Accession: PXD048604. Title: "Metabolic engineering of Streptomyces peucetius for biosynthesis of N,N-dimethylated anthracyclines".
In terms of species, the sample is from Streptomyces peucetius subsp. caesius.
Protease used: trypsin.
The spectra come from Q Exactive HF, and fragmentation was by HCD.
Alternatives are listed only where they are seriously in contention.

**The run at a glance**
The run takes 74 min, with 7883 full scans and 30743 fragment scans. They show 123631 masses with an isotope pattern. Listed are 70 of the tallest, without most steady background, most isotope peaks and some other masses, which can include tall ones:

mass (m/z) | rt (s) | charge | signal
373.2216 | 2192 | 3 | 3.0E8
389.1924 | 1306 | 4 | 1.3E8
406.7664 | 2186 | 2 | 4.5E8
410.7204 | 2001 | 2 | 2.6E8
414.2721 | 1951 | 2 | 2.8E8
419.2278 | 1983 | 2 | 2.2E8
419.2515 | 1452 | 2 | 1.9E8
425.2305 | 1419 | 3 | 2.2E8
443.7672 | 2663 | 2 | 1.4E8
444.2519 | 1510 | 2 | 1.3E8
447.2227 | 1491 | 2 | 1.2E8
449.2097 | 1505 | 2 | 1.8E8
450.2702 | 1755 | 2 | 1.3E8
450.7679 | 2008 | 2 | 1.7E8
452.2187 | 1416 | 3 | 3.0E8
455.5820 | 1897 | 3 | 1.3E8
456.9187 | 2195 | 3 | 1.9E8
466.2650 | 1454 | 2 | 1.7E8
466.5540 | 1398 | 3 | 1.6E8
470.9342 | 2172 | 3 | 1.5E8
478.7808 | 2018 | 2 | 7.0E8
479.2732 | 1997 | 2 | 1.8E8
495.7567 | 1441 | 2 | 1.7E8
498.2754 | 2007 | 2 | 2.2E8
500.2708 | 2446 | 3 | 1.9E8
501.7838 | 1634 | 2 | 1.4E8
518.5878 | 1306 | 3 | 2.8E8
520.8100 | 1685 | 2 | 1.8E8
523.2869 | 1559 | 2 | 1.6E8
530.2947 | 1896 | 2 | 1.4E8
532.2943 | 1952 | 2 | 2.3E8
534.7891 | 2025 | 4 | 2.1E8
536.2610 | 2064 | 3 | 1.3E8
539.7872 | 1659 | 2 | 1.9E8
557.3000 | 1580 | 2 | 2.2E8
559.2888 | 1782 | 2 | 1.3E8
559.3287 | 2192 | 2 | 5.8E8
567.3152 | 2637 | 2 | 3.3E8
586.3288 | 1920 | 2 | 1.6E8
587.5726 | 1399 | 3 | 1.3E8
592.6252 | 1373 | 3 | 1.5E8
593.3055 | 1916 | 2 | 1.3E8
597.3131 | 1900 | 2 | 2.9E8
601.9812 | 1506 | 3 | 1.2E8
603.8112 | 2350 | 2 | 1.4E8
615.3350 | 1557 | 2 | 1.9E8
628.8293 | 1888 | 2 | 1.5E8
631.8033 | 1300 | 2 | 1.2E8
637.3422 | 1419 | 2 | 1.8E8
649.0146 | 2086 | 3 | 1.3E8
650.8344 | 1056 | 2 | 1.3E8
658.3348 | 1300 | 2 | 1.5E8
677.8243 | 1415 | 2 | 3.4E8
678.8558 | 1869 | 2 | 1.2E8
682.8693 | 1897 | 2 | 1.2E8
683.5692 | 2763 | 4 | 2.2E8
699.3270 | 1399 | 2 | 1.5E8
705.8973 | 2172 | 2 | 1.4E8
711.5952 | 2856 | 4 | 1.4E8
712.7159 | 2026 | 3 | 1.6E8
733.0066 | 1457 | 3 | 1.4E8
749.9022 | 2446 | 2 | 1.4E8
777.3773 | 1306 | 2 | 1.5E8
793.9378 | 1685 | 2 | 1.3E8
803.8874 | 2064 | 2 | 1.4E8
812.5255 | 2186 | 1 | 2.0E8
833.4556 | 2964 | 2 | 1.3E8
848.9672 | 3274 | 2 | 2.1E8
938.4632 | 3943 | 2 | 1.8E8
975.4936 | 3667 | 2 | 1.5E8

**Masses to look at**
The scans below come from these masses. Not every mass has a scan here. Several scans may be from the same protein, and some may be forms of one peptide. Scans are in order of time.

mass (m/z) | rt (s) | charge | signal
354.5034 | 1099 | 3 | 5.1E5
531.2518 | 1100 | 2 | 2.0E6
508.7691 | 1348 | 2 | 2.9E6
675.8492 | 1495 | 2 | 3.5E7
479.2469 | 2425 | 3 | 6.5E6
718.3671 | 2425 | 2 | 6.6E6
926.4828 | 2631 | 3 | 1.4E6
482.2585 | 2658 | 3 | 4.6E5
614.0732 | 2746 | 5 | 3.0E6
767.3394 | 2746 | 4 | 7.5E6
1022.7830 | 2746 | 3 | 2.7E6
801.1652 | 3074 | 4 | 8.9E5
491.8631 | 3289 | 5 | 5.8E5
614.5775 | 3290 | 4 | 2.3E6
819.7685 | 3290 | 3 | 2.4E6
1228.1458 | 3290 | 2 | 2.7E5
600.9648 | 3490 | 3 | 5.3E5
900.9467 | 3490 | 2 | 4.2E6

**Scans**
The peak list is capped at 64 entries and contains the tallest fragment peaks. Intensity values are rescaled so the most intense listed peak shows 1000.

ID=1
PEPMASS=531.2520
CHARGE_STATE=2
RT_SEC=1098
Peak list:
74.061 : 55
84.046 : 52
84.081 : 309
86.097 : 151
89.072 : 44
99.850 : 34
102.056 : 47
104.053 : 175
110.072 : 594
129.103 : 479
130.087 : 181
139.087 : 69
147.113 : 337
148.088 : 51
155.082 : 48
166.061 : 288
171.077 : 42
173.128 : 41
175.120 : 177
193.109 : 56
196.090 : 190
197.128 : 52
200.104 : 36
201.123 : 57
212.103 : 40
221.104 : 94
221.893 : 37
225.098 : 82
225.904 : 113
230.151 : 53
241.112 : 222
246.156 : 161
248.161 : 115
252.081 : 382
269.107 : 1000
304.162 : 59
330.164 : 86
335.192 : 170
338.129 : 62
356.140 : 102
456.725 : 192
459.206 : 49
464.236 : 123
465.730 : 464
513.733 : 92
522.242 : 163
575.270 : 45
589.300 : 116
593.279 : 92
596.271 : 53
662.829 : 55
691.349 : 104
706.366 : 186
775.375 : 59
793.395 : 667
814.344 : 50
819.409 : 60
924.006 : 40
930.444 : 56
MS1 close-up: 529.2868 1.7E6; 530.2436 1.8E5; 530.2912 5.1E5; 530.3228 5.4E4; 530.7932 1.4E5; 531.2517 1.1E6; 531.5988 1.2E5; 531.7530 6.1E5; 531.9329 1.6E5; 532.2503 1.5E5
Fragment annotation:
147.11,y_1
248.16,y_2
335.19,y_3
464.24,y_4
593.28,y_5
706.37,y_6
793.40,y_7
465.73,y_8++
269.11,b_2
356.14,b_3
814.34,b_7
129.10,y_1-H2O
130.09,y_1-NH3
230.15,y_2-H2O
575.27,y_5-H2O
456.73,y_8-H2O++
338.13,b_3-H2O
241.11,a_2
522.24,precursor-H2O++
173.13,internal SL-CO
201.12,internal SL
225.10,internal HS
330.16,internal SLE
459.21,internal SLEE
74.06,T immonium
84.05,E-H2O immonium
84.08,K-NH3 immonium
86.10,L/I immonium
102.06,E immonium
104.05,M immonium
110.07,H immonium
Candidate: MHSLEESTK
Reliability: 99%
Source protein: Ribose-5-phosphate isomerase B (OGH68_11975, A0ABY6I576)

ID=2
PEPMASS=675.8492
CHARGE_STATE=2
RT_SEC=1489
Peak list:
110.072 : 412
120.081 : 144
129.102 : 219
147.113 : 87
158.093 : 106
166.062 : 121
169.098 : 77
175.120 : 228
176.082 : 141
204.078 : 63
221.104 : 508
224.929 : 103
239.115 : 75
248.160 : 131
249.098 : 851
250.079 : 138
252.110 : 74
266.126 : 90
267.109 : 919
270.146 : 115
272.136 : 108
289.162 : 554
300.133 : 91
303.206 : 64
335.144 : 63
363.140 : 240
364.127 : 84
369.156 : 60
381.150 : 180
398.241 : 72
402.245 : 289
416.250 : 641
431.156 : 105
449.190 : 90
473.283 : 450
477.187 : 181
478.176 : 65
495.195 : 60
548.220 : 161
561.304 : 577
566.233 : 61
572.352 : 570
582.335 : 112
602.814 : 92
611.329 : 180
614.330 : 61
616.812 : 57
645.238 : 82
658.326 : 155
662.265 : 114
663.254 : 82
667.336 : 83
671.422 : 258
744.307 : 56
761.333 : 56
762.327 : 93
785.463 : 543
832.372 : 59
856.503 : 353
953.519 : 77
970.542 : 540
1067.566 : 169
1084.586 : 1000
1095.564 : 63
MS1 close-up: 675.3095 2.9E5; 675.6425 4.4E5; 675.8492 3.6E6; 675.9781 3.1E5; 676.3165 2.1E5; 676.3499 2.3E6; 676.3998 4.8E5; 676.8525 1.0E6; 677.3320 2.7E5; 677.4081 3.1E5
Fragment annotation:
175.12,y_1
289.16,y_3
402.25,y_4
473.28,y_5
572.35,y_6
671.42,y_7
785.46,y_8
856.50,y_9
970.54,y_10
1084.59,y_11
611.33,y_12++
267.11,b_2
381.15,b_3
495.20,b_4
566.23,b_5
158.09,y_1-NH3
272.14,y_3-NH3
953.52,y_10-NH3
1067.57,y_11-NH3
602.81,y_12-NH3++
249.10,b_2-H2O
363.14,b_3-H2O
364.13,b_3-NH3
477.19,b_4-H2O
548.22,b_5-H2O
662.27,b_6-H2O
663.25,b_6-NH3
761.33,b_7-H2O
239.12,a_2
667.34,precursor-NH3++
252.11,internal HN
300.13,internal NNA
110.07,H immonium
Candidate: EHNNANVVAIGGR
Reliability: 99%
Source protein: Ribose-5-phosphate isomerase B (OGH68_11975, A0ABY6I576)

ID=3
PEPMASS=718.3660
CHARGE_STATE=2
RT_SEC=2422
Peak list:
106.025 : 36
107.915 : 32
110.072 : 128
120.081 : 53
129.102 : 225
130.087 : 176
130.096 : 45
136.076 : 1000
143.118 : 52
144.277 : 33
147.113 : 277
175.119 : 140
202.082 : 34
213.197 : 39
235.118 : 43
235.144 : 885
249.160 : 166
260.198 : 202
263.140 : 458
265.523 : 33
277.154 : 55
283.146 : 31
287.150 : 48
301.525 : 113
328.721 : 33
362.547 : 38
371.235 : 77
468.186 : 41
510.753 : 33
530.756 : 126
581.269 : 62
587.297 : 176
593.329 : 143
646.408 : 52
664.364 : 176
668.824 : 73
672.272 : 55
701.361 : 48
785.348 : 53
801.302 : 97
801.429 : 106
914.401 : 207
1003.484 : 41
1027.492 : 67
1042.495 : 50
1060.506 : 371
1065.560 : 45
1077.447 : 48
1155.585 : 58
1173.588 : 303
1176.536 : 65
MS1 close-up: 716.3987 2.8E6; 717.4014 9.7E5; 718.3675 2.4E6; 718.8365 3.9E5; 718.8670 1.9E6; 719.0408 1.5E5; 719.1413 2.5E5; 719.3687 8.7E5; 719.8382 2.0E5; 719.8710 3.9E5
Fragment annotation:
147.11,y_1
260.20,y_2
593.33,y_5
664.36,y_6
801.43,y_7
1003.48,y_9
1060.51,y_10
530.76,y_10++
1173.59,y_11
587.30,y_11++
668.82,y_12++
263.14,b_2
1176.54,b_11
129.10,y_1-H2O
130.09,y_1-NH3
371.24,y_3-H2O
1042.50,y_10-H2O
1155.59,y_11-H2O
235.14,a_2
249.16,internal YL-CO
277.15,internal YL
110.07,H immonium
120.08,F immonium
136.08,Y immonium
Candidate: VYLGSDHAGFELK
Reliability: 99%
Source protein: Ribose-5-phosphate isomerase B (OGH68_11975, A0ABY6I576)

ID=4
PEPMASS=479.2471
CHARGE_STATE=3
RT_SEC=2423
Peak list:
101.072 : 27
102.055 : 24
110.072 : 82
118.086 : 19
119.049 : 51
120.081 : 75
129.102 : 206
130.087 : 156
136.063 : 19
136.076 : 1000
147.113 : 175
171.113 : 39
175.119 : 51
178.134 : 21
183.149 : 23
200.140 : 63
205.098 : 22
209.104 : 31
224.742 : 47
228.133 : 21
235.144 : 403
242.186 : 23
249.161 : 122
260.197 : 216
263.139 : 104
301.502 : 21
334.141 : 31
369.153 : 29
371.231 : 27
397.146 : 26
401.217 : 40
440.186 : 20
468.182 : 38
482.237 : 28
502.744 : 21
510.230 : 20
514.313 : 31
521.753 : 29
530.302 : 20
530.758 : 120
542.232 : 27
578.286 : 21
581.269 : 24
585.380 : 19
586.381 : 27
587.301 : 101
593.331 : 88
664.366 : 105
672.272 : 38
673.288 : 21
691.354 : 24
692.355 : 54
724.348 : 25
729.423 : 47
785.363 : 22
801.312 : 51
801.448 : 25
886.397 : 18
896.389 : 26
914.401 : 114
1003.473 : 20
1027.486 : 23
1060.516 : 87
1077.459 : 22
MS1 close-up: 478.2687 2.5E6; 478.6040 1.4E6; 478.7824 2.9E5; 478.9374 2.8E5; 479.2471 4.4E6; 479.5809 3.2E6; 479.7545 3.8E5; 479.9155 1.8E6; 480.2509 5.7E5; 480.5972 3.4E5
Same neutral mass as scan 3, at another charge and at about the same time. The peaks in common include that scan's b_2, y_1, y_2, y_5, y_6, y_10, y_10++ and y_11++.
Fragment annotation:
147.11,y_1
260.20,y_2
593.33,y_5
664.37,y_6
401.22,y_7++
1060.52,y_10
530.76,y_10++
587.30,y_11++
263.14,b_2
129.10,y_1-H2O
130.09,y_1-NH3
242.19,y_2-H2O
371.23,y_3-H2O
521.75,y_10-H2O++
578.29,y_11-H2O++
235.14,a_2
171.11,internal LG
205.10,internal GF
209.10,internal HA
334.14,internal GFE
397.15,internal GSDH
102.06,E immonium
110.07,H immonium
120.08,F immonium
136.08,Y immonium
Candidate: VYLGSDHAGFELK
Reliability: 99%
Source protein: Ribose-5-phosphate isomerase B (OGH68_11975, A0ABY6I576)

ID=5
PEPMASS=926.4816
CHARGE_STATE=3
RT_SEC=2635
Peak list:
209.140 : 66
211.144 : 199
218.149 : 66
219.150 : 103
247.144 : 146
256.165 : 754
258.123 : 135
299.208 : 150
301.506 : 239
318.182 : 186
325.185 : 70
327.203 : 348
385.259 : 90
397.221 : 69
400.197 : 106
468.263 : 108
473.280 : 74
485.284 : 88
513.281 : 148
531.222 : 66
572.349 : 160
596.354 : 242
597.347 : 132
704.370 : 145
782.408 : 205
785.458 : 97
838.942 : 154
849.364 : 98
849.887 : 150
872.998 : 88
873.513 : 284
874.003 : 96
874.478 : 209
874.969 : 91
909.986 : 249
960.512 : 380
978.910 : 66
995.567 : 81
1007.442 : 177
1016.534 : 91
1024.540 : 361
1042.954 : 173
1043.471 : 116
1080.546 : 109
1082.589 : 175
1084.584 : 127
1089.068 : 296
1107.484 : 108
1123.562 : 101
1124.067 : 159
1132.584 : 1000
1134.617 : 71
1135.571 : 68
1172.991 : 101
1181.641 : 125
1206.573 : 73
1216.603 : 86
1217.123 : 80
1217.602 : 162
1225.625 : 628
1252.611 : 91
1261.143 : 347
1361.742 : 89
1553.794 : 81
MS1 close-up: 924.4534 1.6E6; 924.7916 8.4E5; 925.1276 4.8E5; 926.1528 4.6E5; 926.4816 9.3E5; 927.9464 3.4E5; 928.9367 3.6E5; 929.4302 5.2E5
Fragment annotation:
473.28,y_5
572.35,y_6
785.46,y_8
1084.58,y_11
782.41,y_15++
838.94,y_16++
874.48,y_17++
909.99,y_18++
960.51,y_19++
1024.54,y_20++
1089.07,y_21++
1132.58,y_22++
1225.63,y_23++
1261.14,y_24++
256.17,b_3
327.20,b_4
513.28,b_5
1080.55,y_21-NH3++
1123.56,y_22-H2O++
1124.07,y_22-NH3++
1216.60,y_23-H2O++
1217.12,y_23-NH3++
1252.61,b_13-H2O
299.21,a_4
485.28,a_5
258.12,internal AW
531.22,internal WSEQ
Candidate: AALAWSEQTAALGREHNNANVVAIGGR via the M+1 peak
Reliability: 99%
Source protein: Ribose-5-phosphate isomerase B (OGH68_11975, A0ABY6I576)

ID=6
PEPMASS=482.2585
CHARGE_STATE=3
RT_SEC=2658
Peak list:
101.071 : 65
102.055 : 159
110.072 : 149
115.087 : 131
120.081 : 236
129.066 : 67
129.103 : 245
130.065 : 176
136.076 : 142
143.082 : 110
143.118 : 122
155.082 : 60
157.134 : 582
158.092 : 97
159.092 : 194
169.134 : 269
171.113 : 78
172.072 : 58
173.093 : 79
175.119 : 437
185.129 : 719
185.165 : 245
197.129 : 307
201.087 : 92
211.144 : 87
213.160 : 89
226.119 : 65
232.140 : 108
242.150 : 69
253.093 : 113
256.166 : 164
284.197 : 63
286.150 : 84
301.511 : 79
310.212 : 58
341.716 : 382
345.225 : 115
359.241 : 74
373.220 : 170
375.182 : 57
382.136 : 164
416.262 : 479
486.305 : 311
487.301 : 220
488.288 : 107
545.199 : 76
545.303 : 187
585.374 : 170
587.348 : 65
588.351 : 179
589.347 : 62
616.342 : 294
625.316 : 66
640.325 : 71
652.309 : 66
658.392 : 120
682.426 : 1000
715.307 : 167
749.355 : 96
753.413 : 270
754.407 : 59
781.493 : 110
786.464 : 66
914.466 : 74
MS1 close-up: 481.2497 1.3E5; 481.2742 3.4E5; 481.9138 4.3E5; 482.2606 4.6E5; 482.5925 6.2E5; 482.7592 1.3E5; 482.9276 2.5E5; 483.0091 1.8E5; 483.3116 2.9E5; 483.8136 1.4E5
Fragment annotation:
175.12,y_1
232.14,y_2
345.23,y_3
416.26,y_4
487.30,y_5
588.35,y_6
143.08,b_2
256.17,b_3
158.09,y_1-NH3
914.47,y_9-H2O
115.09,a_2
242.15,internal ALG
101.07,Q immonium
102.06,E immonium
159.09,W immonium
Candidate: AALAWSEQTAALGR
Reliability: 99%
Source protein: Ribose-5-phosphate isomerase B (OGH68_11975, A0ABY6I576)

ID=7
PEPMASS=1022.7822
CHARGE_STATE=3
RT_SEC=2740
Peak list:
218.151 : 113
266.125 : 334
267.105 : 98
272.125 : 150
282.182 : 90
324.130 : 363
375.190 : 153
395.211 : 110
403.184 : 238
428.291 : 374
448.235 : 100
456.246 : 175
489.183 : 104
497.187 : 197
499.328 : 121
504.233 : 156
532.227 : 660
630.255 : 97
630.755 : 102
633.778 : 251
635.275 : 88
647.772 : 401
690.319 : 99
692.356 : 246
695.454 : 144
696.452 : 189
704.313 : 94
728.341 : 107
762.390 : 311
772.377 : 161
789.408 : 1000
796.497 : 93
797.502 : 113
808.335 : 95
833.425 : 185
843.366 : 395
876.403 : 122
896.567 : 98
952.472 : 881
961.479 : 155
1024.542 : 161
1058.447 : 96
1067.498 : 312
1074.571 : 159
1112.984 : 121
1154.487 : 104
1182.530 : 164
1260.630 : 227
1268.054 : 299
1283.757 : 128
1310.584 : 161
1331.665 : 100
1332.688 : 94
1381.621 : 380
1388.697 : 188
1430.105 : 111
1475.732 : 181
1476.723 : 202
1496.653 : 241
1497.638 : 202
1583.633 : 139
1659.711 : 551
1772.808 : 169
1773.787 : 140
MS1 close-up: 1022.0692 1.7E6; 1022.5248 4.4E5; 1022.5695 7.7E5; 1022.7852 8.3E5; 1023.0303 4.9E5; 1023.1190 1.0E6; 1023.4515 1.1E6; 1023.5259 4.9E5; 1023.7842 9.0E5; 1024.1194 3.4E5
Fragment annotation:
448.24,y_3
692.36,y_5
789.41,y_6
395.21,y_6++
952.47,y_7
1067.50,y_8
1182.53,y_9
1310.58,y_10
1381.62,y_11
1496.65,y_12
1659.71,y_13
1772.81,y_14
1268.05,y_21++
266.13,b_3
403.18,b_4
532.23,b_5
728.34,b_7
647.77,b_12++
704.31,b_13++
772.38,y_6-NH3
375.19,a_4
504.23,a_5
324.13,internal GHE
Candidate: AHGHEPVDC(cam)GPHIYDAQDDYPPFC(cam)LR
Reliability: 99%
Source protein: Ribose-5-phosphate isomerase B (OGH68_11975, A0ABY6I576)
Likely also present: AAEIALSGAGEIQAPAAGAYGR, 2+, precursor 1022.53. Ions: b_3 272.13, b_5 456.25, y_8 762.39, y_9 833.43, y_10 961.48, y_11 1074.57, y_13 1260.63, y_14 1331.67, y_15 1388.70, y_16 1475.73

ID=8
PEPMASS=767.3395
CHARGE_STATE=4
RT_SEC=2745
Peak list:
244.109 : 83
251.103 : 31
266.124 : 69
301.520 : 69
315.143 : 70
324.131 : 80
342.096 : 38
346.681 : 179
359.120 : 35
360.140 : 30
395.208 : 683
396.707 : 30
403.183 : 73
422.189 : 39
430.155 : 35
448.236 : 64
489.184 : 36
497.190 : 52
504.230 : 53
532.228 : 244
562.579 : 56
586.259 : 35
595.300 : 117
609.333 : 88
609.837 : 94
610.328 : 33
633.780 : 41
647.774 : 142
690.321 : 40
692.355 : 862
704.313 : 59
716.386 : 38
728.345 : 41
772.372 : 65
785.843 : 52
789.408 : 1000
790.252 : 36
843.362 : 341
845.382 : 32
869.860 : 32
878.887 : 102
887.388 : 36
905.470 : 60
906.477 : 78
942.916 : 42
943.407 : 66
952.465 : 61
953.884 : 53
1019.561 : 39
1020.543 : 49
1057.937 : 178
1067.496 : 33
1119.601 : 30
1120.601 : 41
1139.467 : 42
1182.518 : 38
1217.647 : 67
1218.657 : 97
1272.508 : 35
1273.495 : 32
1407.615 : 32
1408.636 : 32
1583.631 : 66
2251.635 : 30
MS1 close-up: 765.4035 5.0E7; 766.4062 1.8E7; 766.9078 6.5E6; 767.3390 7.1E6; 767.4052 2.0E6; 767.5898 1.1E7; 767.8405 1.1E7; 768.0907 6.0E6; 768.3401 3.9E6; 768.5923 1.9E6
Same neutral mass as scan 7, at another charge and at about the same time. Recurring here: scan 7's b_13++, y_3, y_5, y_6, y_6++, y_7, y_8 and y_9.
Fragment annotation:
448.24,y_3
595.30,y_4
692.36,y_5
346.68,y_5++
789.41,y_6
395.21,y_6++
952.47,y_7
1067.50,y_8
1182.52,y_9
266.12,b_3
403.18,b_4
532.23,b_5
315.14,b_6++
728.35,b_7
843.36,b_8
422.19,b_8++
647.77,b_12++
1407.62,b_13
704.31,b_13++
785.84,b_14++
562.58,b_15+++
878.89,b_16++
586.26,b_16+++
942.92,b_17++
1057.94,b_19++
1139.47,b_20++
772.37,y_6-NH3
869.86,b_16-H2O++
504.23,a_5
324.13,internal GHE
359.12,internal QDD
430.16,internal DAQD
Candidate: AHGHEPVDC(cam)GPHIYDAQDDYPPFC(cam)LR
Reliability: 99%
Source protein: Ribose-5-phosphate isomerase B (OGH68_11975, A0ABY6I576)

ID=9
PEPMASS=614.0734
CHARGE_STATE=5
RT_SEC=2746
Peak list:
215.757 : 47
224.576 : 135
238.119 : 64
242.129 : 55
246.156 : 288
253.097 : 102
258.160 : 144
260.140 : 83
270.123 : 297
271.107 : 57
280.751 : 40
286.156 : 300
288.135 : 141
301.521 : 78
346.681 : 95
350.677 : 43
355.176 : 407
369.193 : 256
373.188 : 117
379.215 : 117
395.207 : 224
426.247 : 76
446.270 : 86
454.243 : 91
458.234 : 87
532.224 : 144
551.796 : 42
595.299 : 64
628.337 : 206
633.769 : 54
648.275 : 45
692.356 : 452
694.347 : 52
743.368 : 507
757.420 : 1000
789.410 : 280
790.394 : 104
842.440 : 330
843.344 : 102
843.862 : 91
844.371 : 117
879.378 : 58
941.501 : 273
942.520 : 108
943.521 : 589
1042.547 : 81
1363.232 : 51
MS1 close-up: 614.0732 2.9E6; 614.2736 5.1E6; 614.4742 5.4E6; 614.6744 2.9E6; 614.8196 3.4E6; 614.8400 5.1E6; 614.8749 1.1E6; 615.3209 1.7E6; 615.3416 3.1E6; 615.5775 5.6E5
The same neutral mass as scan 8, at another charge and at about the same time. Recurring here: that scan's b_5, y_4, y_5, y_5++, y_6 and y_6++.
Fragment annotation:
595.30,y_4
692.36,y_5
346.68,y_5++
789.41,y_6
395.21,y_6++
532.22,b_5
843.34,b_15++
Candidate: AHGHEPVDC(cam)GPHIYDAQDDYPPFC(cam)LR
Reliability: 60%
Source protein: Ribose-5-phosphate isomerase B (OGH68_11975, A0ABY6I576), if the peptide is right

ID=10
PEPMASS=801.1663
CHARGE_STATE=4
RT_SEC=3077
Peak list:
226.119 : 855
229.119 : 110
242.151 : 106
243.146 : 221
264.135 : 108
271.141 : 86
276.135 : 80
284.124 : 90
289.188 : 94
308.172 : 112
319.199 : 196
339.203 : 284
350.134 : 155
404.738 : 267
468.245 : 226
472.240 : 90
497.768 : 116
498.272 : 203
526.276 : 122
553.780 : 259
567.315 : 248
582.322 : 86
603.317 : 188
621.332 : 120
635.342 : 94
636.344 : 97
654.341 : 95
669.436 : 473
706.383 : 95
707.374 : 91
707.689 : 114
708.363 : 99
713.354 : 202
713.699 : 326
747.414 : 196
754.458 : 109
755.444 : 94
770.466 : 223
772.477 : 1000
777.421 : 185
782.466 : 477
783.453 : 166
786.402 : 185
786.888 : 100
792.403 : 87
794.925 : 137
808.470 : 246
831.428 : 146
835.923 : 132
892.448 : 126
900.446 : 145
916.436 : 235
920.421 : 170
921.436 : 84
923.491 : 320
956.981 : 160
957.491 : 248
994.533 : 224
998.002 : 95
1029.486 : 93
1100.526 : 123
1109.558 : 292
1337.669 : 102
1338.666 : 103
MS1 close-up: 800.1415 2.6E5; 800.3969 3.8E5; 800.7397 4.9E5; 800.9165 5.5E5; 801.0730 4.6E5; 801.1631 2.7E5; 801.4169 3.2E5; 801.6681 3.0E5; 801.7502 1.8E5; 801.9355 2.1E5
Fragment annotation:
289.19,y_3
669.44,y_7
794.93,y_15++
998.00,y_18++
1337.67,y_24++
526.28,b_5
831.43,b_8
553.78,b_10++
603.32,b_11++
786.40,y_15-NH3++
923.49,y_17-H2O++
Candidate: FALGHPAHFQVMFQPELHRGDDPGLLAAK via the M+2 peak
Reliability: 90%

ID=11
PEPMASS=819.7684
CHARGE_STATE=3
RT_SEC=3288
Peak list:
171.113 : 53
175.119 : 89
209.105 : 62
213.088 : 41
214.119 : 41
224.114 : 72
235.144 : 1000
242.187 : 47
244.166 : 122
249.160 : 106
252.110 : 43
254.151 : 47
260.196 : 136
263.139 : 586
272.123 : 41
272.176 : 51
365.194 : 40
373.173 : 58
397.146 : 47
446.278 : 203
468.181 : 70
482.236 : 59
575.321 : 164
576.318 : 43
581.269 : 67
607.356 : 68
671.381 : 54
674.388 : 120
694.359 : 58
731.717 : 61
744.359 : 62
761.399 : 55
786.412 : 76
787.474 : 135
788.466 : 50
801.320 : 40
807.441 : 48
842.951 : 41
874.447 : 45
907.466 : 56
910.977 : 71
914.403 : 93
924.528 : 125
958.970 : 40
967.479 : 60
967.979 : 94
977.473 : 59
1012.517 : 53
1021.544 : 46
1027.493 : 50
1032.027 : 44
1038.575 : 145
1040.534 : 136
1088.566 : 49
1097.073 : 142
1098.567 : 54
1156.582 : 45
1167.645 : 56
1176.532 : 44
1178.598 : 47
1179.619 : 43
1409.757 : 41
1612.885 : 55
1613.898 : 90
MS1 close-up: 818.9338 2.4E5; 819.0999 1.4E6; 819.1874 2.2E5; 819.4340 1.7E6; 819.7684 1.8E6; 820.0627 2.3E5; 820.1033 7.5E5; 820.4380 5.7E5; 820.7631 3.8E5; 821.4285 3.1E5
Fragment annotation:
260.20,y_2
446.28,y_3
575.32,y_4
674.39,y_5
787.47,y_6
924.53,y_7
1038.58,y_8
1612.89,y_13
1040.53,y_18++
1097.07,y_19++
731.72,y_19+++
1178.60,y_20++
263.14,b_2
1176.53,b_11
242.19,y_2-H2O
1021.54,y_8-NH3
1032.03,y_18-NH3++
1088.57,y_19-NH3++
235.14,a_2
171.11,internal LG
209.11,internal HA
224.11,internal NH-CO
252.11,internal NH
365.19,internal NHL
373.17,internal LGSD
397.15,internal GSDH
1613.90,y_13 M+1
Candidate: VYLGSDHAGFELKNHLVEWLK via the M+2 peak
Reliability: 99%
Source protein: Ribose-5-phosphate isomerase B (OGH68_11975, A0ABY6I576)

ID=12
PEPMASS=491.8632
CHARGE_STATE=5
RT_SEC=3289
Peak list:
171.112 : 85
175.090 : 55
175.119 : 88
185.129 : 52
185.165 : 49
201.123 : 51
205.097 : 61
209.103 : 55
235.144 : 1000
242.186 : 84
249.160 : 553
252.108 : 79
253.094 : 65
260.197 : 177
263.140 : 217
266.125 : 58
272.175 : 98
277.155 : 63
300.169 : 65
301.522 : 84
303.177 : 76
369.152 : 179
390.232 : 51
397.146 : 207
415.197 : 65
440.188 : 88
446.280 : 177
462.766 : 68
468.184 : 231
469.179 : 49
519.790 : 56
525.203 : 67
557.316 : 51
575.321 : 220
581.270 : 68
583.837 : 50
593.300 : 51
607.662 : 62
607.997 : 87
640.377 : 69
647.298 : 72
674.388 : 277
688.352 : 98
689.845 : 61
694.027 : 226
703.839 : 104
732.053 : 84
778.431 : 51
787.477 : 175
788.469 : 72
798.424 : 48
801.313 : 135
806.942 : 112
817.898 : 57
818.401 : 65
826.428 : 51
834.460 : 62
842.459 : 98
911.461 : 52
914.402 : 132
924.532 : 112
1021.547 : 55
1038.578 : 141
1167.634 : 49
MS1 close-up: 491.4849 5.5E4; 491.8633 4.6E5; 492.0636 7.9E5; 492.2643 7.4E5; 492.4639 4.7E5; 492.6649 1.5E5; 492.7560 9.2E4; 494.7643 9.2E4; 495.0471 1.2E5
Fragment annotation:
260.20,y_2
446.28,y_3
575.32,y_4
674.39,y_5
787.48,y_6
924.53,y_7
462.77,y_7++
1038.58,y_8
519.79,y_8++
583.84,y_9++
640.38,y_10++
778.43,y_12++
806.94,y_13++
842.46,y_14++
607.66,y_15+++
694.03,y_18+++
263.14,b_2
242.19,y_2-H2O
557.32,y_4-H2O
1021.55,y_8-NH3
798.42,y_13-NH3++
235.14,a_2
171.11,internal LG
205.10,internal GF
209.10,internal HA
249.16,internal YL-CO
252.11,internal NH
253.09,internal DH
266.13,internal HAG
272.18,internal WL-CO
277.16,internal YL
300.17,internal WL
397.15,internal GSDH
415.20,internal VEW
608.00,y_15+++ M+1
Candidate: VYLGSDHAGFELKNHLVEWLK
Reliability: 99%
Source protein: Ribose-5-phosphate isomerase B (OGH68_11975, A0ABY6I576)

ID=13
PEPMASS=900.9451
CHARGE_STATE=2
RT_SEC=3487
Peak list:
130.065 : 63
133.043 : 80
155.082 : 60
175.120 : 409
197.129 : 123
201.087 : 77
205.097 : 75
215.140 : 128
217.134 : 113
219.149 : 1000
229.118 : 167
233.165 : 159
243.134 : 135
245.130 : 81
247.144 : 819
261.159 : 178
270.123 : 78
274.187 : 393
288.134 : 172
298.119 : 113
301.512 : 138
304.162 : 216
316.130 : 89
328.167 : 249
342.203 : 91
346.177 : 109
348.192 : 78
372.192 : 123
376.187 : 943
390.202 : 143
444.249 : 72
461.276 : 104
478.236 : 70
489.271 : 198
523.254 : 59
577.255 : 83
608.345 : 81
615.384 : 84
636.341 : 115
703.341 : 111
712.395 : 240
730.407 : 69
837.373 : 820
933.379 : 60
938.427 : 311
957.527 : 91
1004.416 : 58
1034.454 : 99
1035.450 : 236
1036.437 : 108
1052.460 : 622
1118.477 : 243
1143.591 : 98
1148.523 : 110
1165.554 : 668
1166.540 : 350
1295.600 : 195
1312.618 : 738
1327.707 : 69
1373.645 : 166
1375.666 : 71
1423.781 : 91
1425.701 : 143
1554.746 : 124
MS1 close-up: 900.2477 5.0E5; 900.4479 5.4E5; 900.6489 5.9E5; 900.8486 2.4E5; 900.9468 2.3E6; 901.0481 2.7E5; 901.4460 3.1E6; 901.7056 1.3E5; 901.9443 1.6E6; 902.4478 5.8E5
Fragment annotation:
175.12,y_1
304.16,y_2
577.26,y_5
837.37,y_7
938.43,y_8
1052.46,y_9
1165.55,y_10
1312.62,y_11
1425.70,y_12
1554.75,y_13
247.14,b_2
376.19,b_3
489.27,b_4
636.34,b_5
1034.45,y_9-H2O
1148.52,y_10-NH3
1295.60,y_11-NH3
219.15,a_2
348.19,a_3
461.28,a_4
608.35,a_5
215.14,internal EI-CO
229.12,internal VE
233.17,internal IF-CO
243.13,internal EI
261.16,internal IF
342.20,internal VEI
372.19,internal EIF-H2O
390.20,internal EIF
Candidate: FVEIFLNTPYSGEER
Reliability: 99%
Source protein: Ribose-5-phosphate isomerase B (OGH68_11975, A0ABY6I576)

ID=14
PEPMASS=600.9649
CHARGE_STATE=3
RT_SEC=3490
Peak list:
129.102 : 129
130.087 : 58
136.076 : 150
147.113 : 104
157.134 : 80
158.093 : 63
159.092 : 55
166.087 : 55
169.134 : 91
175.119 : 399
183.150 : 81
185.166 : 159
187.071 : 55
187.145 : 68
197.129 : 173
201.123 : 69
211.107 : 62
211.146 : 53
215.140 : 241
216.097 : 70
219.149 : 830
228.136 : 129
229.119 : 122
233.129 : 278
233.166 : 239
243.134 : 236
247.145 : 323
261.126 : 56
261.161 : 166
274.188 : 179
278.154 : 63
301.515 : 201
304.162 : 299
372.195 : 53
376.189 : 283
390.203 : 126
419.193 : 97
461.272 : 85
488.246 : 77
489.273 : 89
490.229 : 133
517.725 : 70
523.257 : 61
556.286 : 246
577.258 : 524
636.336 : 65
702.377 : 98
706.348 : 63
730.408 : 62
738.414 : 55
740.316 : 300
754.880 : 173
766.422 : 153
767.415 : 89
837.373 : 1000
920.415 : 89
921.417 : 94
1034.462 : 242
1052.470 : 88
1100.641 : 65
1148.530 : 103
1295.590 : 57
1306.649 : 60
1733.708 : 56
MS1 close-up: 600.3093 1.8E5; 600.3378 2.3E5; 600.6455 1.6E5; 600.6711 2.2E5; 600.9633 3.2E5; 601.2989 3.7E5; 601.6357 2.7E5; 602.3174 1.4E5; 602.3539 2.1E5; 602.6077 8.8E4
The same neutral mass as scan 13, at another charge and at about the same time. Shared peaks include that scan's b_3, b_4, b_5, y_1, y_2, y_5, y_7 and y_9.
Fragment annotation:
175.12,y_1
304.16,y_2
490.23,y_4
577.26,y_5
740.32,y_6
837.37,y_7
419.19,y_7++
1052.47,y_9
247.15,b_2
376.19,b_3
489.27,b_4
636.34,b_5
158.09,y_1-NH3
920.42,y_8-H2O
1034.46,y_9-H2O
517.73,y_9-H2O++
1148.53,y_10-NH3
1295.59,y_11-NH3
219.15,a_2
187.07,internal GE
201.12,internal VE-CO
211.11,internal VE-H2O
215.14,internal EI-CO
216.10,internal NT
228.14,internal LN
229.12,internal VE
233.13,internal PY-CO
233.17,internal IF-CO
243.13,internal EI
261.13,internal PY
261.16,internal IF
372.20,internal EIF-H2O
390.20,internal EIF
136.08,Y immonium
921.42,y_8-H2O M+1
Candidate: FVEIFLNTPYSGEER
Reliability: 99%
Source protein: Ribose-5-phosphate isomerase B (OGH68_11975, A0ABY6I576)

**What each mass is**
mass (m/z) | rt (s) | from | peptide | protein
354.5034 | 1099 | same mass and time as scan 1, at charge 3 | MHSLEESTK | Ribose-5-phosphate isomerase B (A0ABY6I576)
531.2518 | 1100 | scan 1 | MHSLEESTK | Ribose-5-phosphate isomerase B (A0ABY6I576)
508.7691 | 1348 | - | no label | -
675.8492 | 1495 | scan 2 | EHNNANVVAIGGR | Ribose-5-phosphate isomerase B (A0ABY6I576)
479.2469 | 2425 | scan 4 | VYLGSDHAGFELK | Ribose-5-phosphate isomerase B (A0ABY6I576)
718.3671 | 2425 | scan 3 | VYLGSDHAGFELK | Ribose-5-phosphate isomerase B (A0ABY6I576)
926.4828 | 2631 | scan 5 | AALAWSEQTAALGREHNNANVVAIGGR via the M+1 peak | Ribose-5-phosphate isomerase B (A0ABY6I576)
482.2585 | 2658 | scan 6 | AALAWSEQTAALGR | Ribose-5-phosphate isomerase B (A0ABY6I576)
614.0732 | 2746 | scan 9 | AHGHEPVDC(cam)GPHIYDAQDDYPPFC(cam)LR (uncertain) | Ribose-5-phosphate isomerase B (A0ABY6I576), if the peptide is right
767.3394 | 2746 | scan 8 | AHGHEPVDC(cam)GPHIYDAQDDYPPFC(cam)LR | Ribose-5-phosphate isomerase B (A0ABY6I576)
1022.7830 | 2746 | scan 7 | AHGHEPVDC(cam)GPHIYDAQDDYPPFC(cam)LR | Ribose-5-phosphate isomerase B (A0ABY6I576)
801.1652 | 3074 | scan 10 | FALGHPAHFQVMFQPELHRGDDPGLLAAK via the M+2 peak | -
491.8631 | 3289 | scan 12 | VYLGSDHAGFELKNHLVEWLK | Ribose-5-phosphate isomerase B (A0ABY6I576)
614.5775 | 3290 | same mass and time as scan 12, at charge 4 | VYLGSDHAGFELKNHLVEWLK | Ribose-5-phosphate isomerase B (A0ABY6I576)
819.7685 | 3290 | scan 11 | VYLGSDHAGFELKNHLVEWLK via the M+2 peak | Ribose-5-phosphate isomerase B (A0ABY6I576)
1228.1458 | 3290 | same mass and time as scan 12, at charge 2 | VYLGSDHAGFELKNHLVEWLK | Ribose-5-phosphate isomerase B (A0ABY6I576)
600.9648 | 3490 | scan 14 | FVEIFLNTPYSGEER | Ribose-5-phosphate isomerase B (A0ABY6I576)
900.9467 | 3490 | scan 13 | FVEIFLNTPYSGEER | Ribose-5-phosphate isomerase B (A0ABY6I576)

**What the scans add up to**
- Scans 1, 2, 3, 4, 5, 6, 7, 8, 11, 12, 13 and 14: 8 peptides of Ribose-5-phosphate isomerase B (OGH68_11975, A0ABY6I576). These scans cover residues 3-49 and 84-134 of its 162 residues. Scan 9 may belong here too.